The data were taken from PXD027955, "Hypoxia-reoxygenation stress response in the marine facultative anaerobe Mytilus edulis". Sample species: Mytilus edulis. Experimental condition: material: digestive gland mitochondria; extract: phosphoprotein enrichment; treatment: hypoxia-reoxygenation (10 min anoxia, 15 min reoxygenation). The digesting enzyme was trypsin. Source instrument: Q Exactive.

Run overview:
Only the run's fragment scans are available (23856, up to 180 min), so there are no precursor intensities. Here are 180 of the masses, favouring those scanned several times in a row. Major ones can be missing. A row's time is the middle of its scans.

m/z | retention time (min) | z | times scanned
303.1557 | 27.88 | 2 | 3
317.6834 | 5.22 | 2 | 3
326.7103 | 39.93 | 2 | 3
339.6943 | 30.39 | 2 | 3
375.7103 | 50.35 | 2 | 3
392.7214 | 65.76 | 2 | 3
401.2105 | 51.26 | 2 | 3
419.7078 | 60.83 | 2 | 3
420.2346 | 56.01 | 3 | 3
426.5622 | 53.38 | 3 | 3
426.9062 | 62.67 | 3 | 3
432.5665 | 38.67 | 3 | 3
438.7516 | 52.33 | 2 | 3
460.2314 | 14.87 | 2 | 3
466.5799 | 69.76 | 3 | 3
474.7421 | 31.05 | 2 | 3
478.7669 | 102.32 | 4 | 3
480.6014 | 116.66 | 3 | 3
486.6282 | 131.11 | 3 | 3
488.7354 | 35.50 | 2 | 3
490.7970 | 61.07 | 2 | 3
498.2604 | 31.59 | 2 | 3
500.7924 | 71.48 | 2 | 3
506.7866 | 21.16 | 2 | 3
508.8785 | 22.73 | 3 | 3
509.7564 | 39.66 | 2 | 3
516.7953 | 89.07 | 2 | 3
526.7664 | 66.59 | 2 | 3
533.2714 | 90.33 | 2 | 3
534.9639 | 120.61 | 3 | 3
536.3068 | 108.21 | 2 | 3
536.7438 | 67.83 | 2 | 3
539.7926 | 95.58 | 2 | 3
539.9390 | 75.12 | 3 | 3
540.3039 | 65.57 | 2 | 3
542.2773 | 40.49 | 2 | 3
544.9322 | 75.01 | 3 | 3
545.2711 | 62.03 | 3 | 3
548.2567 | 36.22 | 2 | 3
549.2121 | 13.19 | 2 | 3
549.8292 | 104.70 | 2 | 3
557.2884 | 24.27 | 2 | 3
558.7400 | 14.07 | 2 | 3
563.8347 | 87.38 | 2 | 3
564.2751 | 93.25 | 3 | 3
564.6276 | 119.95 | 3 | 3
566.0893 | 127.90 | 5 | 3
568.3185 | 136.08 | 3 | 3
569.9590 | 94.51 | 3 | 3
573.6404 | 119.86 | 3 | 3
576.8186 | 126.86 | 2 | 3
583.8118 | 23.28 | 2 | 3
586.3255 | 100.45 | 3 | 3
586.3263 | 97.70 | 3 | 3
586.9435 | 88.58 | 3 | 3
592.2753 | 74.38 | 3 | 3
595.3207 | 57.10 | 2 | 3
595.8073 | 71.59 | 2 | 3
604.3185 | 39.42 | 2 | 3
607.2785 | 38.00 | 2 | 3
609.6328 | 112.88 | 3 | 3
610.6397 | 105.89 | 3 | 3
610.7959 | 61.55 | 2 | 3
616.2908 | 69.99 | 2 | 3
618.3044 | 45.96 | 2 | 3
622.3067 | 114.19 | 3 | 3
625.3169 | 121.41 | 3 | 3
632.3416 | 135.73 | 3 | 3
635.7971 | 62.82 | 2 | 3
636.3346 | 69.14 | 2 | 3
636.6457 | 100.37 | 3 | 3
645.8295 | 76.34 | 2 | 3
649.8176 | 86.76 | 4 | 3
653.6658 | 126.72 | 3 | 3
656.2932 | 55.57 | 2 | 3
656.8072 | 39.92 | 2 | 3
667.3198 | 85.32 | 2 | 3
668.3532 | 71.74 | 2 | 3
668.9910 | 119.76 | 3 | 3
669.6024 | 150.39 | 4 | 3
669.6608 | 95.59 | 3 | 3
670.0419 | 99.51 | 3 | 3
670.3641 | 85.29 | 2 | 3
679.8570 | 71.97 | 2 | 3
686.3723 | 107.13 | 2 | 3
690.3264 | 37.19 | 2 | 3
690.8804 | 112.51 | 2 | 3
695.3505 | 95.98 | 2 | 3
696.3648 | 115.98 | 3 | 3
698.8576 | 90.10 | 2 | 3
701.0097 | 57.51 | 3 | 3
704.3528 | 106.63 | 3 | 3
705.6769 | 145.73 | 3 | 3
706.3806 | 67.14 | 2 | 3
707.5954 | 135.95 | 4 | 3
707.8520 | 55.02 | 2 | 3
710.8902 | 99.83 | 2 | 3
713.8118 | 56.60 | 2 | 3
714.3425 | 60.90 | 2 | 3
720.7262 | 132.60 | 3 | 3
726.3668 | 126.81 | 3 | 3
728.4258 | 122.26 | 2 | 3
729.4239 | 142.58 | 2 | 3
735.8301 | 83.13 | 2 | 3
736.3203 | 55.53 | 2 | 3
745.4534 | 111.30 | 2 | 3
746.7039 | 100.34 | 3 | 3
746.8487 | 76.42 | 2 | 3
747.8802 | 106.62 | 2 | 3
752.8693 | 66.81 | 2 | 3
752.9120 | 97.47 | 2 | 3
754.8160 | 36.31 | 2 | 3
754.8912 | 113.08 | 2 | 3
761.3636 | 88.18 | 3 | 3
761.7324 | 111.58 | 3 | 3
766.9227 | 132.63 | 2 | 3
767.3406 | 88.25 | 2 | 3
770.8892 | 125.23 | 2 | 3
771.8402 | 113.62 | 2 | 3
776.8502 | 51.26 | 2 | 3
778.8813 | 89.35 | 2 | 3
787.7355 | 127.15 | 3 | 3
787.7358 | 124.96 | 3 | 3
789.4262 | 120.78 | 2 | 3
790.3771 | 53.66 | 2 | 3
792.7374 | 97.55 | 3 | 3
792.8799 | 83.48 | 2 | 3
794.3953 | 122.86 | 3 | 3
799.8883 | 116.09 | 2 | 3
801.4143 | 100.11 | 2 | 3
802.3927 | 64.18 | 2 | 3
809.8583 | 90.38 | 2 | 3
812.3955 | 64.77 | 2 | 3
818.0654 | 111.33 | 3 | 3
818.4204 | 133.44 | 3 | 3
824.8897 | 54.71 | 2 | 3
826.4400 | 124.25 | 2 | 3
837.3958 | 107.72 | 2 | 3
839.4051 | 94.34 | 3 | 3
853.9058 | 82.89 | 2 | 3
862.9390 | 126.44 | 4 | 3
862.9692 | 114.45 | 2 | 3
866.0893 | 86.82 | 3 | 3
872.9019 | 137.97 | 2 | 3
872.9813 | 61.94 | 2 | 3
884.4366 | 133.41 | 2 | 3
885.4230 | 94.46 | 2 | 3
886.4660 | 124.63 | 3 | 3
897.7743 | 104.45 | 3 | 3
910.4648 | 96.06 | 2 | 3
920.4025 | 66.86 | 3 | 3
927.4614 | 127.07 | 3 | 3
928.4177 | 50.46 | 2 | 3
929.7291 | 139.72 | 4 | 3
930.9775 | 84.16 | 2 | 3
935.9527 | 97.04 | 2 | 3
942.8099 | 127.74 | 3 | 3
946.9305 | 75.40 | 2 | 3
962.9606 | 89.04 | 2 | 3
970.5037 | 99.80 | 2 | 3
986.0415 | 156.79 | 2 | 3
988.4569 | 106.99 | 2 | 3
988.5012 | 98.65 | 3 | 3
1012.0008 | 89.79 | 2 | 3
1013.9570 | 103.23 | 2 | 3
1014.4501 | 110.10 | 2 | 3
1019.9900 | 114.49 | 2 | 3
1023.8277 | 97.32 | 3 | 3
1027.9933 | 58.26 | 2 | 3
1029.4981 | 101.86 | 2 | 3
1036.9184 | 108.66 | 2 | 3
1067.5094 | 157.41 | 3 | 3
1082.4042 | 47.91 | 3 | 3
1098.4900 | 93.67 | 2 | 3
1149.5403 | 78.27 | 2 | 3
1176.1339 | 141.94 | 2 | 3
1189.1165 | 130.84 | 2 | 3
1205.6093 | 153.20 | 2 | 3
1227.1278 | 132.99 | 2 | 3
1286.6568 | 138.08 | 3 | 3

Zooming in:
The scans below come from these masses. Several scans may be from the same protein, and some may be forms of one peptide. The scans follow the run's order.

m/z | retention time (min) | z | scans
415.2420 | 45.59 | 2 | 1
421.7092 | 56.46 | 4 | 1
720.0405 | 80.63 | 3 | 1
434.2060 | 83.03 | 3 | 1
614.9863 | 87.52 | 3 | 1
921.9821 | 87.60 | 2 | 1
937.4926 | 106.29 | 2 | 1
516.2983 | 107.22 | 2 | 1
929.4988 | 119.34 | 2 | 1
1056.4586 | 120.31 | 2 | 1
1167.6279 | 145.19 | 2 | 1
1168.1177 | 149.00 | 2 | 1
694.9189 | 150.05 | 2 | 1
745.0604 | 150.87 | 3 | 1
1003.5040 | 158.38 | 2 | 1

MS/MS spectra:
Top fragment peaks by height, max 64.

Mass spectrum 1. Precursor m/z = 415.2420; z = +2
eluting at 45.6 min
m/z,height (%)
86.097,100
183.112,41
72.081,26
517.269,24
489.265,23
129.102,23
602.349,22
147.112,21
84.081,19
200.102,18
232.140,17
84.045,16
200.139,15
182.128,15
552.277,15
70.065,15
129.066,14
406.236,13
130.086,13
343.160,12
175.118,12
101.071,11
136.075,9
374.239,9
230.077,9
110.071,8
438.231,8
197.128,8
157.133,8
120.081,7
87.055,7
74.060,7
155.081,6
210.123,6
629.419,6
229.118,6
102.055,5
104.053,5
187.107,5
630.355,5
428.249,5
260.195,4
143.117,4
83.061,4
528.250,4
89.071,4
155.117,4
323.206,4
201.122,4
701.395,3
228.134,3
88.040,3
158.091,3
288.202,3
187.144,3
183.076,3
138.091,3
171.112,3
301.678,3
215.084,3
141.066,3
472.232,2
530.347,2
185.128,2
Peptide call: QVLDNIK
Certainty: secure
Next best: n/a
Protein: PIEZO1_2 (MEDL_21209, A0A8S3RFI7)
Fragment matches: 72.08 imm. V; 84.05 imm. Q-NH3; 84.08 imm. K-NH3; 86.10 imm. L/I; 87.06 imm. N; 88.04 imm. D; 101.07 a1+; 129.10 y1-H2O+; 130.09 y1-NH3+; 147.11 y1+; 200.14 a2+; 201.12 internal LD-CO; 210.12 b2-H2O+; 228.13 b2+; 229.12 internal LD; 230.08 internal DN; 260.20 y2+; 301.68 y5++; 323.21 b3-H2O+; 343.16 internal LDN; 374.24 y3+; 406.24 precursor-H2O++; 438.23 b4-H2O+; 489.27 y4+; 552.28 b5-H2O+; 602.35 y5+

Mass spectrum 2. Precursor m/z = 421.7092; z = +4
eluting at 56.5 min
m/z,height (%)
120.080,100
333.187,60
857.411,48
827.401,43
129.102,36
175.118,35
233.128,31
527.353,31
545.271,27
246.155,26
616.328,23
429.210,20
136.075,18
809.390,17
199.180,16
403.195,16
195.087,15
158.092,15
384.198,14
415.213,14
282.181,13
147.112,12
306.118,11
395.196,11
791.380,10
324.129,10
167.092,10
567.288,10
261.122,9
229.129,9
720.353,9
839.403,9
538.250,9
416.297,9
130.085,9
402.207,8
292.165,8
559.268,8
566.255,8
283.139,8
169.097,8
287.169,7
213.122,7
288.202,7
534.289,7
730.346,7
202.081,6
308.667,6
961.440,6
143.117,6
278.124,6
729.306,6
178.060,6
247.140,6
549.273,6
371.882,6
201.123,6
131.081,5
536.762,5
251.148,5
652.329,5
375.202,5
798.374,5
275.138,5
Peptide call: KYELEGHPYFSSAR
Certainty: secure
Next best: n/a
Protein: E6.4.1.4B (MEDL_6467, A0A8S3QBH6)
Fragment matches: 120.08 imm. F; 136.08 imm. Y; 158.09 y1-NH3+; 167.09 internal GH-CO; 175.12 y1+; 195.09 internal GH; 229.13 y2-NH3+; 233.13 internal PY-CO; 246.16 y2+; 261.12 internal PY; 275.14 b2-NH3+; 292.17 b2+; 306.12 internal EGH-H2O; 324.13 internal EGH; 333.19 y3+; 402.21 y4-H2O+; 403.20 b3-H2O+; 429.21 b7++; 534.29 b4+; 549.27 y5-H2O+; 559.27 b9++; 567.29 y5+; 720.35 b6+; 730.35 y6+; 809.39 y7-H2O+; 827.40 y7+; 839.40 b7-H2O+; 857.41 b7+

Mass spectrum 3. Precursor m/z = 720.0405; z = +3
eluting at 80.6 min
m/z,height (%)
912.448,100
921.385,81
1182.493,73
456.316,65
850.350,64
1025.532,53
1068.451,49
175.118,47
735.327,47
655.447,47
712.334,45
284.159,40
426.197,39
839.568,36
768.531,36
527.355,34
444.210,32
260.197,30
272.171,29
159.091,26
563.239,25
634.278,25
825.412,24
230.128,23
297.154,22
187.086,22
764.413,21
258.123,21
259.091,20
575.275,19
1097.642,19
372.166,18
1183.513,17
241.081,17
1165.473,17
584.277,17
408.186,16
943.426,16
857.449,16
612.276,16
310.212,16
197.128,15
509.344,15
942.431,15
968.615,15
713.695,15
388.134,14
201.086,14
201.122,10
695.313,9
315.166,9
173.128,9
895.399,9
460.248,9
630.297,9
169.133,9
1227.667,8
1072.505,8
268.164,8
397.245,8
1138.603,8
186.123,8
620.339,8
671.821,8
Peptide call: EGKEWTAEEEEALKAPVIK via the M+1 peak
Certainty: secure
Next best: n/a
Protein: E6.4.1.4B (MEDL_6467, A0A8S3QBH6)
Fragment matches: 159.09 imm. W; 260.20 y2+; 268.16 internal APV; 297.15 b3-H2O+; 310.21 internal PVI; 315.17 b3+; 388.13 internal EEE; 426.20 b4-H2O+; 444.21 b4+; 456.32 y4+; 527.36 y5+; 612.28 b5-H2O+; 630.30 b5+; 655.45 y6+; 713.70 precursor-H2O+++; 764.41 y14++; 768.53 y7+; 839.57 y8+; 857.45 y15++; 968.62 y9+; 1097.64 y10+

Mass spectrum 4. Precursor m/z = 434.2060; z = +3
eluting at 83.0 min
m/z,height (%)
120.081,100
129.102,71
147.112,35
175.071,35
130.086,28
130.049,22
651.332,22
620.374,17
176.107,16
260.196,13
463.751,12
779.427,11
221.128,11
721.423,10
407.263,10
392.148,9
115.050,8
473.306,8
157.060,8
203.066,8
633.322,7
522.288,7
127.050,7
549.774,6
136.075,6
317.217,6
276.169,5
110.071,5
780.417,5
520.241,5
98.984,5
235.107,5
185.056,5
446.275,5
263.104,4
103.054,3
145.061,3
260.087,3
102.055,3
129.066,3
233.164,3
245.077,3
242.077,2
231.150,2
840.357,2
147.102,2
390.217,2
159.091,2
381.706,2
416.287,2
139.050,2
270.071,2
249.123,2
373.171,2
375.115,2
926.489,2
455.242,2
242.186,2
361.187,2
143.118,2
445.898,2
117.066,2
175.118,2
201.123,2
Peptide call: DSGDFKEDFLK
Certainty: secure
Next best: n/a
Protein: Uncharacterized protein (MEDL_5311, A0A8S3Q418)
Fragment matches: 102.06 imm. E; 117.07 internal SG-CO; 120.08 imm. F; 127.05 internal SG-H2O; 129.10 y1-H2O+; 130.09 y1-NH3+; 145.06 internal SG; 147.11 y1+; 175.07 a2+; 185.06 b2-H2O+; 203.07 b2+; 235.11 internal DF-CO; 242.08 b3-H2O+; 242.19 y2-H2O+; 245.08 internal ED; 260.09 b3+; 260.20 y2+; 263.10 internal DF; 276.17 internal FK; 373.17 internal KED; 375.12 b4+; 381.71 y6-NH3++; 390.22 y6++; 407.26 y3+; 455.24 y7-NH3++; 463.75 y7++; 520.24 internal DFKE; 522.29 y4+; 549.77 y9++; 633.32 y5-H2O+; 651.33 y5+; 779.43 y6+; 926.49 y7+
Apparently also in the isolation window: FTFGVGIK, 2+, precursor 434.75. Ions: 249.12 b2+; 317.22 y3+; 416.29 y4+; 473.31 y5+; 620.37 y6+; 721.42 y7+

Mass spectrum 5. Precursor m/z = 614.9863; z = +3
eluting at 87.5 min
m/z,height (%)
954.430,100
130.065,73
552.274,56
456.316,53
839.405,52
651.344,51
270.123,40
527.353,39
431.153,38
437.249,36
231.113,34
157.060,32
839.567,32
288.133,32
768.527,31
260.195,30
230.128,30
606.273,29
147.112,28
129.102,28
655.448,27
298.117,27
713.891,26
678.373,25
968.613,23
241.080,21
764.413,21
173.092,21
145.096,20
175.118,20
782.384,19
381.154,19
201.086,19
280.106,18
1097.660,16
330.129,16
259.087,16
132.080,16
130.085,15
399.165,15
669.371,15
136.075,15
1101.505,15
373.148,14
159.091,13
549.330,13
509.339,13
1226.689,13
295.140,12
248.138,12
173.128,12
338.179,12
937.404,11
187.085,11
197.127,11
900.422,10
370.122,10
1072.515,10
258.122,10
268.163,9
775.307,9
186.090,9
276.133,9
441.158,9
Peptide call: EWTAEEEEALKAPVIK
Certainty: secure
Next best: n/a
Protein: E6.4.1.4B (MEDL_6467, A0A8S3QBH6)
Fragment matches: 129.10 y1-H2O+; 130.09 y1-NH3+; 147.11 y1+; 159.09 imm. W; 260.20 y2+; 268.16 internal APV; 288.13 a2+; 298.12 b2-H2O+; 330.13 internal AEE; 399.17 b3-H2O+; 456.32 y4+; 527.35 y5+; 549.33 y10++; 655.45 y6+; 669.37 y12-H2O++; 678.37 y12++; 713.89 y13++; 764.41 y14++; 768.53 y7+; 839.57 y8+; 968.61 y9+; 1097.66 y10+; 1226.69 y11+

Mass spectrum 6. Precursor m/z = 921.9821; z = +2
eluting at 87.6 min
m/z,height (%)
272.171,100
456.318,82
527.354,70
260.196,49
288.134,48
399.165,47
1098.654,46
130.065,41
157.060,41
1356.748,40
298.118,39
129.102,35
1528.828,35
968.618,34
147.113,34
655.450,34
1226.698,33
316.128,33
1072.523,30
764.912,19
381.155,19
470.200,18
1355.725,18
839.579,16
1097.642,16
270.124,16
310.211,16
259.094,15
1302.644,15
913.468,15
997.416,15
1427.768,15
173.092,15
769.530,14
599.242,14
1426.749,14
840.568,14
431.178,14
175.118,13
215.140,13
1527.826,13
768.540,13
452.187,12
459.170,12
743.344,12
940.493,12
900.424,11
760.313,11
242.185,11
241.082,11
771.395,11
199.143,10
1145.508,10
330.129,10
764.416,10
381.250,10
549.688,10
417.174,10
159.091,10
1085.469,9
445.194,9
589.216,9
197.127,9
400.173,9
The same neutral mass as scan 5, in a different charge state and at about the same time. Recurring here: that scan's y5+, y6+, y7+, y8+, y9+, y10+, y11+ and y14++.
Peptide call: EWTAEEEEALKAPVIK
Certainty: secure
Next best: n/a
Protein: E6.4.1.4B (MEDL_6467, A0A8S3QBH6)
Fragment matches: 129.10 y1-H2O+; 147.11 y1+; 159.09 imm. W; 173.09 internal TA; 197.13 internal PV; 241.08 internal EE-H2O; 242.19 y2-H2O+; 259.09 internal EE; 260.20 y2+; 288.13 a2+; 298.12 b2-H2O+; 310.21 internal PVI; 316.13 b2+; 330.13 internal AEE; 381.25 internal APVI; 399.17 b3-H2O+; 417.17 b3+; 431.18 internal TAEE; 456.32 y4+; 459.17 internal AEEE; 470.20 b4-H2O+; 527.35 y5+; 599.24 b5-H2O+; 655.45 y6+; 764.42 y14++; 764.91 y14++ M+1; 768.54 y7+; 839.58 y8+; 913.47 precursor-NH3++; 968.62 y9+; 1097.64 y10+; 1226.70 y11+; 1355.73 y12+; 1527.83 y14+

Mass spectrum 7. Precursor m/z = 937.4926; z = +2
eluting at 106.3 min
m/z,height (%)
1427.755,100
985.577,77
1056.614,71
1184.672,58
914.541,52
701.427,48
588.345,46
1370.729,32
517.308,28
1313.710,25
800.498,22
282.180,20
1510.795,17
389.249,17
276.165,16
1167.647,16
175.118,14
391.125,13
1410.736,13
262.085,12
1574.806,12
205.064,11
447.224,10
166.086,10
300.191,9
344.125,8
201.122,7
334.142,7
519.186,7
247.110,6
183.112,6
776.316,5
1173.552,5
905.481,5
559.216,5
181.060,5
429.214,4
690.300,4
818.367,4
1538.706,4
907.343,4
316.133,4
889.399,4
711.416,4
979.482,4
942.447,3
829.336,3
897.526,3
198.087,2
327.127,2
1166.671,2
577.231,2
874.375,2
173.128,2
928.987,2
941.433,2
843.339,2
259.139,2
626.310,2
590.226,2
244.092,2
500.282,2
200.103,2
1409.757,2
Peptide call: ISVM[+15.9949]GGEQAANVLAQITR
Certainty: secure
Next best: n/a
Protein: E6.4.1.4B (MEDL_6467, A0A8S3QBH6)
Fragment matches: 173.13 a2+; 175.12 y1+; 183.11 b2-H2O+; 200.10 internal QA; 201.12 b2+; 205.06 internal M[+15.9949]G; 244.09 internal GGE; 247.11 internal VM[+15.9949]; 259.14 y2-NH3+; 262.09 internal M[+15.9949]GG; 276.17 y2+; 282.18 b3-H2O+; 300.19 b3+; 316.13 internal SVM[+15.9949]-H2O; 334.14 internal SVM[+15.9949]; 389.25 y3+; 391.13 internal M[+15.9949]GGE; 429.21 b4-H2O+; 447.22 b4+; 500.28 y4-NH3+; 517.31 y4+; 588.35 y5+; 626.31 b7-CH4SO+; 701.43 y6+; 800.50 y7+; 818.37 b8+; 889.40 b9+; 914.54 y8+; 928.99 precursor-NH3++; 985.58 y9+; 1056.61 y10+; 1166.67 y11-H2O+; 1167.65 y11-NH3+; 1173.55 b12+; 1184.67 y11+; 1313.71 y12+; 1370.73 y13+; 1409.76 y14-H2O+; 1410.74 y14-NH3+; 1427.76 y14+; 1510.80 y15-CH4SO+; 1574.81 y15+

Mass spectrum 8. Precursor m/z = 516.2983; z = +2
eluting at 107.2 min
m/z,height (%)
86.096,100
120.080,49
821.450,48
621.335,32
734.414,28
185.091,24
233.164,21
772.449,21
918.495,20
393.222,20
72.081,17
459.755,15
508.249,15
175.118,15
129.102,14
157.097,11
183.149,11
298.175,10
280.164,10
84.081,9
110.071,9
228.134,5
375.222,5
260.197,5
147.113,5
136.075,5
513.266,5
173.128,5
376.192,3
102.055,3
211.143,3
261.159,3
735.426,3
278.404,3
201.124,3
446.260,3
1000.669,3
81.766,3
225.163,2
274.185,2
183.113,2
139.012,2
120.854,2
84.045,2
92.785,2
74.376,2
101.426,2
Peptide call: IPSIIDFAR
Certainty: secure
Next best: n/a
Protein: Uncharacterized protein (MEDL_5311, A0A8S3Q418)
Fragment matches: 86.10 imm. L/I; 120.08 imm. F; 157.10 internal PS-CO; 173.13 internal SI-CO; 175.12 y1+; 183.11 internal SI-H2O; 183.15 a2+; 185.09 internal PS; 201.12 internal SI; 211.14 b2+; 280.16 b3-H2O+; 298.18 b3+; 376.19 y3-NH3+; 393.22 y3+; 459.76 y8++; 508.25 y4+; 621.34 y5+; 734.41 y6+; 821.45 y7+; 918.50 y8+

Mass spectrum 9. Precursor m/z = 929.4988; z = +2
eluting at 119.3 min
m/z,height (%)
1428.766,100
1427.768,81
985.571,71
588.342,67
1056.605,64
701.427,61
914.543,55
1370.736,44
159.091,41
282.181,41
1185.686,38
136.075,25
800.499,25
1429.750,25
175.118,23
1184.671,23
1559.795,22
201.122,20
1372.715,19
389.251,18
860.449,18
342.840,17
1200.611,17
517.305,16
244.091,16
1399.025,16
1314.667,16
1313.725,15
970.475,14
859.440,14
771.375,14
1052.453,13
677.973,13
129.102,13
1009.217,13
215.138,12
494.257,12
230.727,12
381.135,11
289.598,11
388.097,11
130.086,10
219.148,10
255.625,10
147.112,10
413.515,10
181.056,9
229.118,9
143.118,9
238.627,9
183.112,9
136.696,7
Relative to scan 7, the neutral mass is about 15.99 Da lighter. Shared peaks include scan 7's y7+, y8+, y9+, y10+, y11+, y12+, y13+ and y14+.
Peptide call: ISVMGGEQAANVLAQITR
Certainty: secure
Next best: n/a
Protein: E6.4.1.4B (MEDL_6467, A0A8S3QBH6)
Fragment matches: 175.12 y1+; 183.11 b2-H2O+; 201.12 b2+; 215.14 internal IT; 244.09 internal GGE; 282.18 b3-H2O+; 389.25 y3+; 517.31 y4+; 588.34 y5+; 701.43 y6+; 800.50 y7+; 914.54 y8+; 985.57 y9+; 1056.61 y10+; 1184.67 y11+; 1313.73 y12+; 1370.74 y13+; 1427.77 y14+; 1428.77 y14+ M+1

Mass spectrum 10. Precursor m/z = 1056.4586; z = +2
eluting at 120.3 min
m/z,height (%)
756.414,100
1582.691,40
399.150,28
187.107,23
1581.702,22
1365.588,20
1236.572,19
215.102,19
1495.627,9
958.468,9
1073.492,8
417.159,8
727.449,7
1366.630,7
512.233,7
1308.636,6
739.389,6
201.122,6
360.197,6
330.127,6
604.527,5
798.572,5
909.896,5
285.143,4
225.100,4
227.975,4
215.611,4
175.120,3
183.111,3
Peptide call: DVDSISEEYDSDPWLNAR via the M+1 peak
Certainty: secure
Next best: n/a
Protein: Uncharacterized protein (MEDL_5311, A0A8S3Q418)
Fragment matches: 175.12 y1+; 183.11 internal SI-H2O; 187.11 a2+; 201.12 internal SI; 215.10 b2+; 330.13 b3+; 360.20 y3+; 399.15 b4-H2O+; 417.16 b4+; 512.23 b5-H2O+; 739.39 y6-NH3+; 756.41 y6+; 958.47 y8+; 1073.49 y9+; 1236.57 y10+; 1365.59 y11+; 1581.70 y13+

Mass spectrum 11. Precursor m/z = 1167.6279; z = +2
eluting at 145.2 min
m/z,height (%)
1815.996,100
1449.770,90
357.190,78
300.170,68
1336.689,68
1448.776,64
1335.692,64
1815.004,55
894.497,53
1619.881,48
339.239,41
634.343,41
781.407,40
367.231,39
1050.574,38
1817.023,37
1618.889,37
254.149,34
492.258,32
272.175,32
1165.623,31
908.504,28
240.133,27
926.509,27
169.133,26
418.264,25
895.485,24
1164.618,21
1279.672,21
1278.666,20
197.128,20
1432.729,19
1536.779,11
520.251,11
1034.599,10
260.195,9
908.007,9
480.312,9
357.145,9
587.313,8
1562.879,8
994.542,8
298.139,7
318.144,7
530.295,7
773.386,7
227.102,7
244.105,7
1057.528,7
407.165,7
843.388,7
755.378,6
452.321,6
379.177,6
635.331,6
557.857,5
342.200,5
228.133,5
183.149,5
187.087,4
Peptide call: LWGYPVGILGNNGVLFSESALK
Certainty: secure
Next best: n/a
Protein: E6.4.1.4B (MEDL_6467, A0A8S3QBH6)
Fragment matches: 169.13 internal PV-CO; 197.13 internal PV; 244.11 internal WG; 254.15 internal PVG; 260.20 y2+; 272.18 a2+; 300.17 b2+; 318.14 internal GYP; 357.19 b3+; 367.23 internal PVGI; 418.26 y4+; 492.26 a4+; 520.25 b4+; 634.34 y6+; 755.38 b7-H2O+; 773.39 b7+; 781.41 y7+; 894.50 y8+; 908.01 y18++; 1050.57 y10+; 1164.62 y11+; 1278.67 y12+; 1279.67 y12+ M+1; 1335.69 y13+; 1336.69 y13+ M+1; 1448.78 y14+; 1449.77 y14+ M+1; 1618.89 y16+; 1619.88 y16+ M+1; 1815.00 y18+; 1816.00 y18+ M+1

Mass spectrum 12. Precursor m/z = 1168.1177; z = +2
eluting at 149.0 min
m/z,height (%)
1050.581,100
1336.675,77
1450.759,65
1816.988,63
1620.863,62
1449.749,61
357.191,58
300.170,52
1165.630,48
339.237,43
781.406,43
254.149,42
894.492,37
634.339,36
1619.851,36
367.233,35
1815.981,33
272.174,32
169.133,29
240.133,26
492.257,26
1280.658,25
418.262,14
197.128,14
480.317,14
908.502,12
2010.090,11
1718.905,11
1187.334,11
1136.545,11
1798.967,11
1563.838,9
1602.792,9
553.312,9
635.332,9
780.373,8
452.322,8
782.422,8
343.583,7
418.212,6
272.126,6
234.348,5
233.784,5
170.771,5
Against scan 11, the neutral mass is about 0.98 Da heavier. Shared peaks include scan 11's b2+, b3+, y4+, y6+, y7+, y8+ and y10+. Shifted by that mass, divided by the ion's charge: that scan's y13+ to 1336.68, y14+ to 1449.75, y16+ to 1619.85, y18+ to 1815.98, y18++ to 908.50.
Peptide call: LWGYPVGILGNN[+0.9840]GVLFSESALK
Certainty: probable
Next best: LWGYPVGILGN[+0.9840]NGVLFSESALK - outside chance
The peaks do not settle the modification site.
Protein: E6.4.1.4B (MEDL_6467, A0A8S3QBH6)
Fragment matches, taking the likeliest candidate: 169.13 internal PV-CO; 197.13 internal PV; 254.15 internal PVG; 272.13 internal N[+0.9840]GV; 272.17 a2+; 300.17 b2+; 357.19 b3+; 367.23 internal PVGI; 418.26 y4+; 480.32 internal PVGIL; 634.34 y6+; 781.41 y7+; 894.49 y8+; 908.50 y18++; 1050.58 y10+; 1336.68 y13+; 1449.75 y14+; 1450.76 y14+ M+1; 1619.85 y16+; 1620.86 y16+ M+1; 1718.91 y17+; 1798.97 y18-NH3+; 1815.98 y18+; 1816.99 y18+ M+1

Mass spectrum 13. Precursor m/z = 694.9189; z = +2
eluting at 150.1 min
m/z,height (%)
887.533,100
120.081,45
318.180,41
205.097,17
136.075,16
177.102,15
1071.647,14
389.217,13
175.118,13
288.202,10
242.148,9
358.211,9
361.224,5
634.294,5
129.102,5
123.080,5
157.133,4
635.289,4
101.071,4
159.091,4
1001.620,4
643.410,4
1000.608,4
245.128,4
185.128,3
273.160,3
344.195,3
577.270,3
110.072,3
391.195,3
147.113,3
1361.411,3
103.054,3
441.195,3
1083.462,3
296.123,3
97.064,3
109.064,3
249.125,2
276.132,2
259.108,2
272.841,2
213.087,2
Peptide call: GFLAIPFLLELR
Certainty: secure
Next best: n/a
Protein: PIEZO1_2 (MEDL_21209, A0A8S3RFI7)
Fragment matches: 120.08 imm. F; 157.13 internal LA-CO; 175.12 y1+; 177.10 a2+; 185.13 internal LA; 205.10 b2+; 245.13 internal PF; 288.20 y2+; 318.18 b3+; 358.21 internal IPF; 361.22 a4+; 389.22 b4+; 643.41 y5+; 887.53 y7+; 1000.61 y8+; 1001.62 y8+ M+1; 1071.65 y9+

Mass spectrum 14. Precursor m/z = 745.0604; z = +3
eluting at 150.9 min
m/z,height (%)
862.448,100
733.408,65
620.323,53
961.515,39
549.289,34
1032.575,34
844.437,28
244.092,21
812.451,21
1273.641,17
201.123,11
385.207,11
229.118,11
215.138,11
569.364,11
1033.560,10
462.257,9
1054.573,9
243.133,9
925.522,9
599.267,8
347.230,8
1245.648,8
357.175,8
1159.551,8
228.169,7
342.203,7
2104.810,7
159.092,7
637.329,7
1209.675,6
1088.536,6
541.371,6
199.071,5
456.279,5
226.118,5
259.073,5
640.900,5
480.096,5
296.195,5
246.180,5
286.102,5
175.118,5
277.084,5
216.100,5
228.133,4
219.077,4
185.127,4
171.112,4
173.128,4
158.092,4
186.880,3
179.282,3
Peptide call: VKDIIDQLEM[+15.9949]AVELASDTVK
Certainty: secure
Next best: n/a
Protein: Uncharacterized protein (MEDL_5311, A0A8S3Q418)
Fragment matches: 171.11 internal AV; 173.13 internal TV-CO; 185.13 internal LA; 201.12 internal TV; 215.14 internal LE-CO; 219.08 internal M[+15.9949]A; 228.17 b2+; 229.12 internal DI; 243.13 internal LE; 244.09 internal DQ; 246.18 y2+; 259.07 internal EM[+15.9949]-H2O; 277.08 internal EM[+15.9949]; 342.20 internal DII; 347.23 y3+; 357.18 internal IDQ; 456.28 b4+; 462.26 y4+; 541.37 a5+; 549.29 y5+; 569.36 b5+; 620.32 y6+; 733.41 y7+; 812.45 b7+; 844.44 y8-H2O+; 862.45 y8+; 925.52 b8+; 961.52 y9+; 1054.57 b9+

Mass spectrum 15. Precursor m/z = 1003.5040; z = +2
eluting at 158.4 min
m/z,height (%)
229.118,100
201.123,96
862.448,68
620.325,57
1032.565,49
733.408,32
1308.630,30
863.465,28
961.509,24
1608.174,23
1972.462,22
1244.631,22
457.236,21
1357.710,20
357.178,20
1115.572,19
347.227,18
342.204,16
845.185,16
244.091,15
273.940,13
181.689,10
Compared with scan 14, this peptide measures about 227.17 Da lighter. Recurring here: scan 14's y3+, y6+, y7+, y8+ and y9+. Shifted by that mass: scan 14's b4+ to 229.12 (b2+ here), b5+ to 342.20 (b3+ here).
Peptide call: DIIDQLEM[+15.9949]AVELASDTVK
Certainty: secure
Next best: n/a
Protein: Uncharacterized protein (MEDL_5311, A0A8S3Q418)
Fragment matches: 201.12 a2+; 229.12 b2+; 244.09 internal DQ; 342.20 b3+; 347.23 y3+; 357.18 internal IDQ; 457.24 b4+; 620.33 y6+; 733.41 y7+; 862.45 y8+; 961.51 y9+; 1032.57 y10+; 1244.63 y12-CH4SO+; 1308.63 y12+

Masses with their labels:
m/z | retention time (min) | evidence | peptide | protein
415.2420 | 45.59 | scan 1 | QVLDNIK | PIEZO1_2 (A0A8S3RFI7)
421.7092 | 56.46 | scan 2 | KYELEGHPYFSSAR | E6.4.1.4B (A0A8S3QBH6)
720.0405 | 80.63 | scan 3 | EGKEWTAEEEEALKAPVIK via the M+1 peak | E6.4.1.4B (A0A8S3QBH6)
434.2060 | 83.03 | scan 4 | DSGDFKEDFLK | Uncharacterized protein (A0A8S3Q418)
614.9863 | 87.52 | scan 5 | EWTAEEEEALKAPVIK | E6.4.1.4B (A0A8S3QBH6)
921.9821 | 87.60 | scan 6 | EWTAEEEEALKAPVIK | E6.4.1.4B (A0A8S3QBH6)
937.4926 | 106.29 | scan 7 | ISVM[+15.9949]GGEQAANVLAQITR | E6.4.1.4B (A0A8S3QBH6)
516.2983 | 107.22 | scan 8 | IPSIIDFAR | Uncharacterized protein (A0A8S3Q418)
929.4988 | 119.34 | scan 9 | ISVMGGEQAANVLAQITR | E6.4.1.4B (A0A8S3QBH6)
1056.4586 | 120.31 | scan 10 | DVDSISEEYDSDPWLNAR via the M+1 peak | Uncharacterized protein (A0A8S3Q418)
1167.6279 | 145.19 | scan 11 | LWGYPVGILGNNGVLFSESALK | E6.4.1.4B (A0A8S3QBH6)
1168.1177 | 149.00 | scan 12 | LWGYPVGILGNN[+0.9840]GVLFSESALK (site uncertain) | E6.4.1.4B (A0A8S3QBH6)
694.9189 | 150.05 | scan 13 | GFLAIPFLLELR | PIEZO1_2 (A0A8S3RFI7)
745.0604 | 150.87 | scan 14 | VKDIIDQLEM[+15.9949]AVELASDTVK | Uncharacterized protein (A0A8S3Q418)
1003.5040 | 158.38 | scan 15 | DIIDQLEM[+15.9949]AVELASDTVK | Uncharacterized protein (A0A8S3Q418)

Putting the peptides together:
- Scans 1 and 13: 2 peptides of PIEZO1_2 (MEDL_21209, A0A8S3RFI7). These scans cover residues 587-593 and 1199-1210 of its 1623 residues.
- Scans 2, 3, 5, 6, 7, 9, 11 and 12: 5 peptides of E6.4.1.4B (MEDL_6467, A0A8S3QBH6). These scans cover residues 70-91, 178-195 and 201-233 of its 271 residues.
- Scans 4, 8, 10, 14 and 15: 5 peptides of Uncharacterized protein (MEDL_5311, A0A8S3Q418). These scans cover residues 94-113, 266-274, 295-305 and 603-620 of its 648 residues.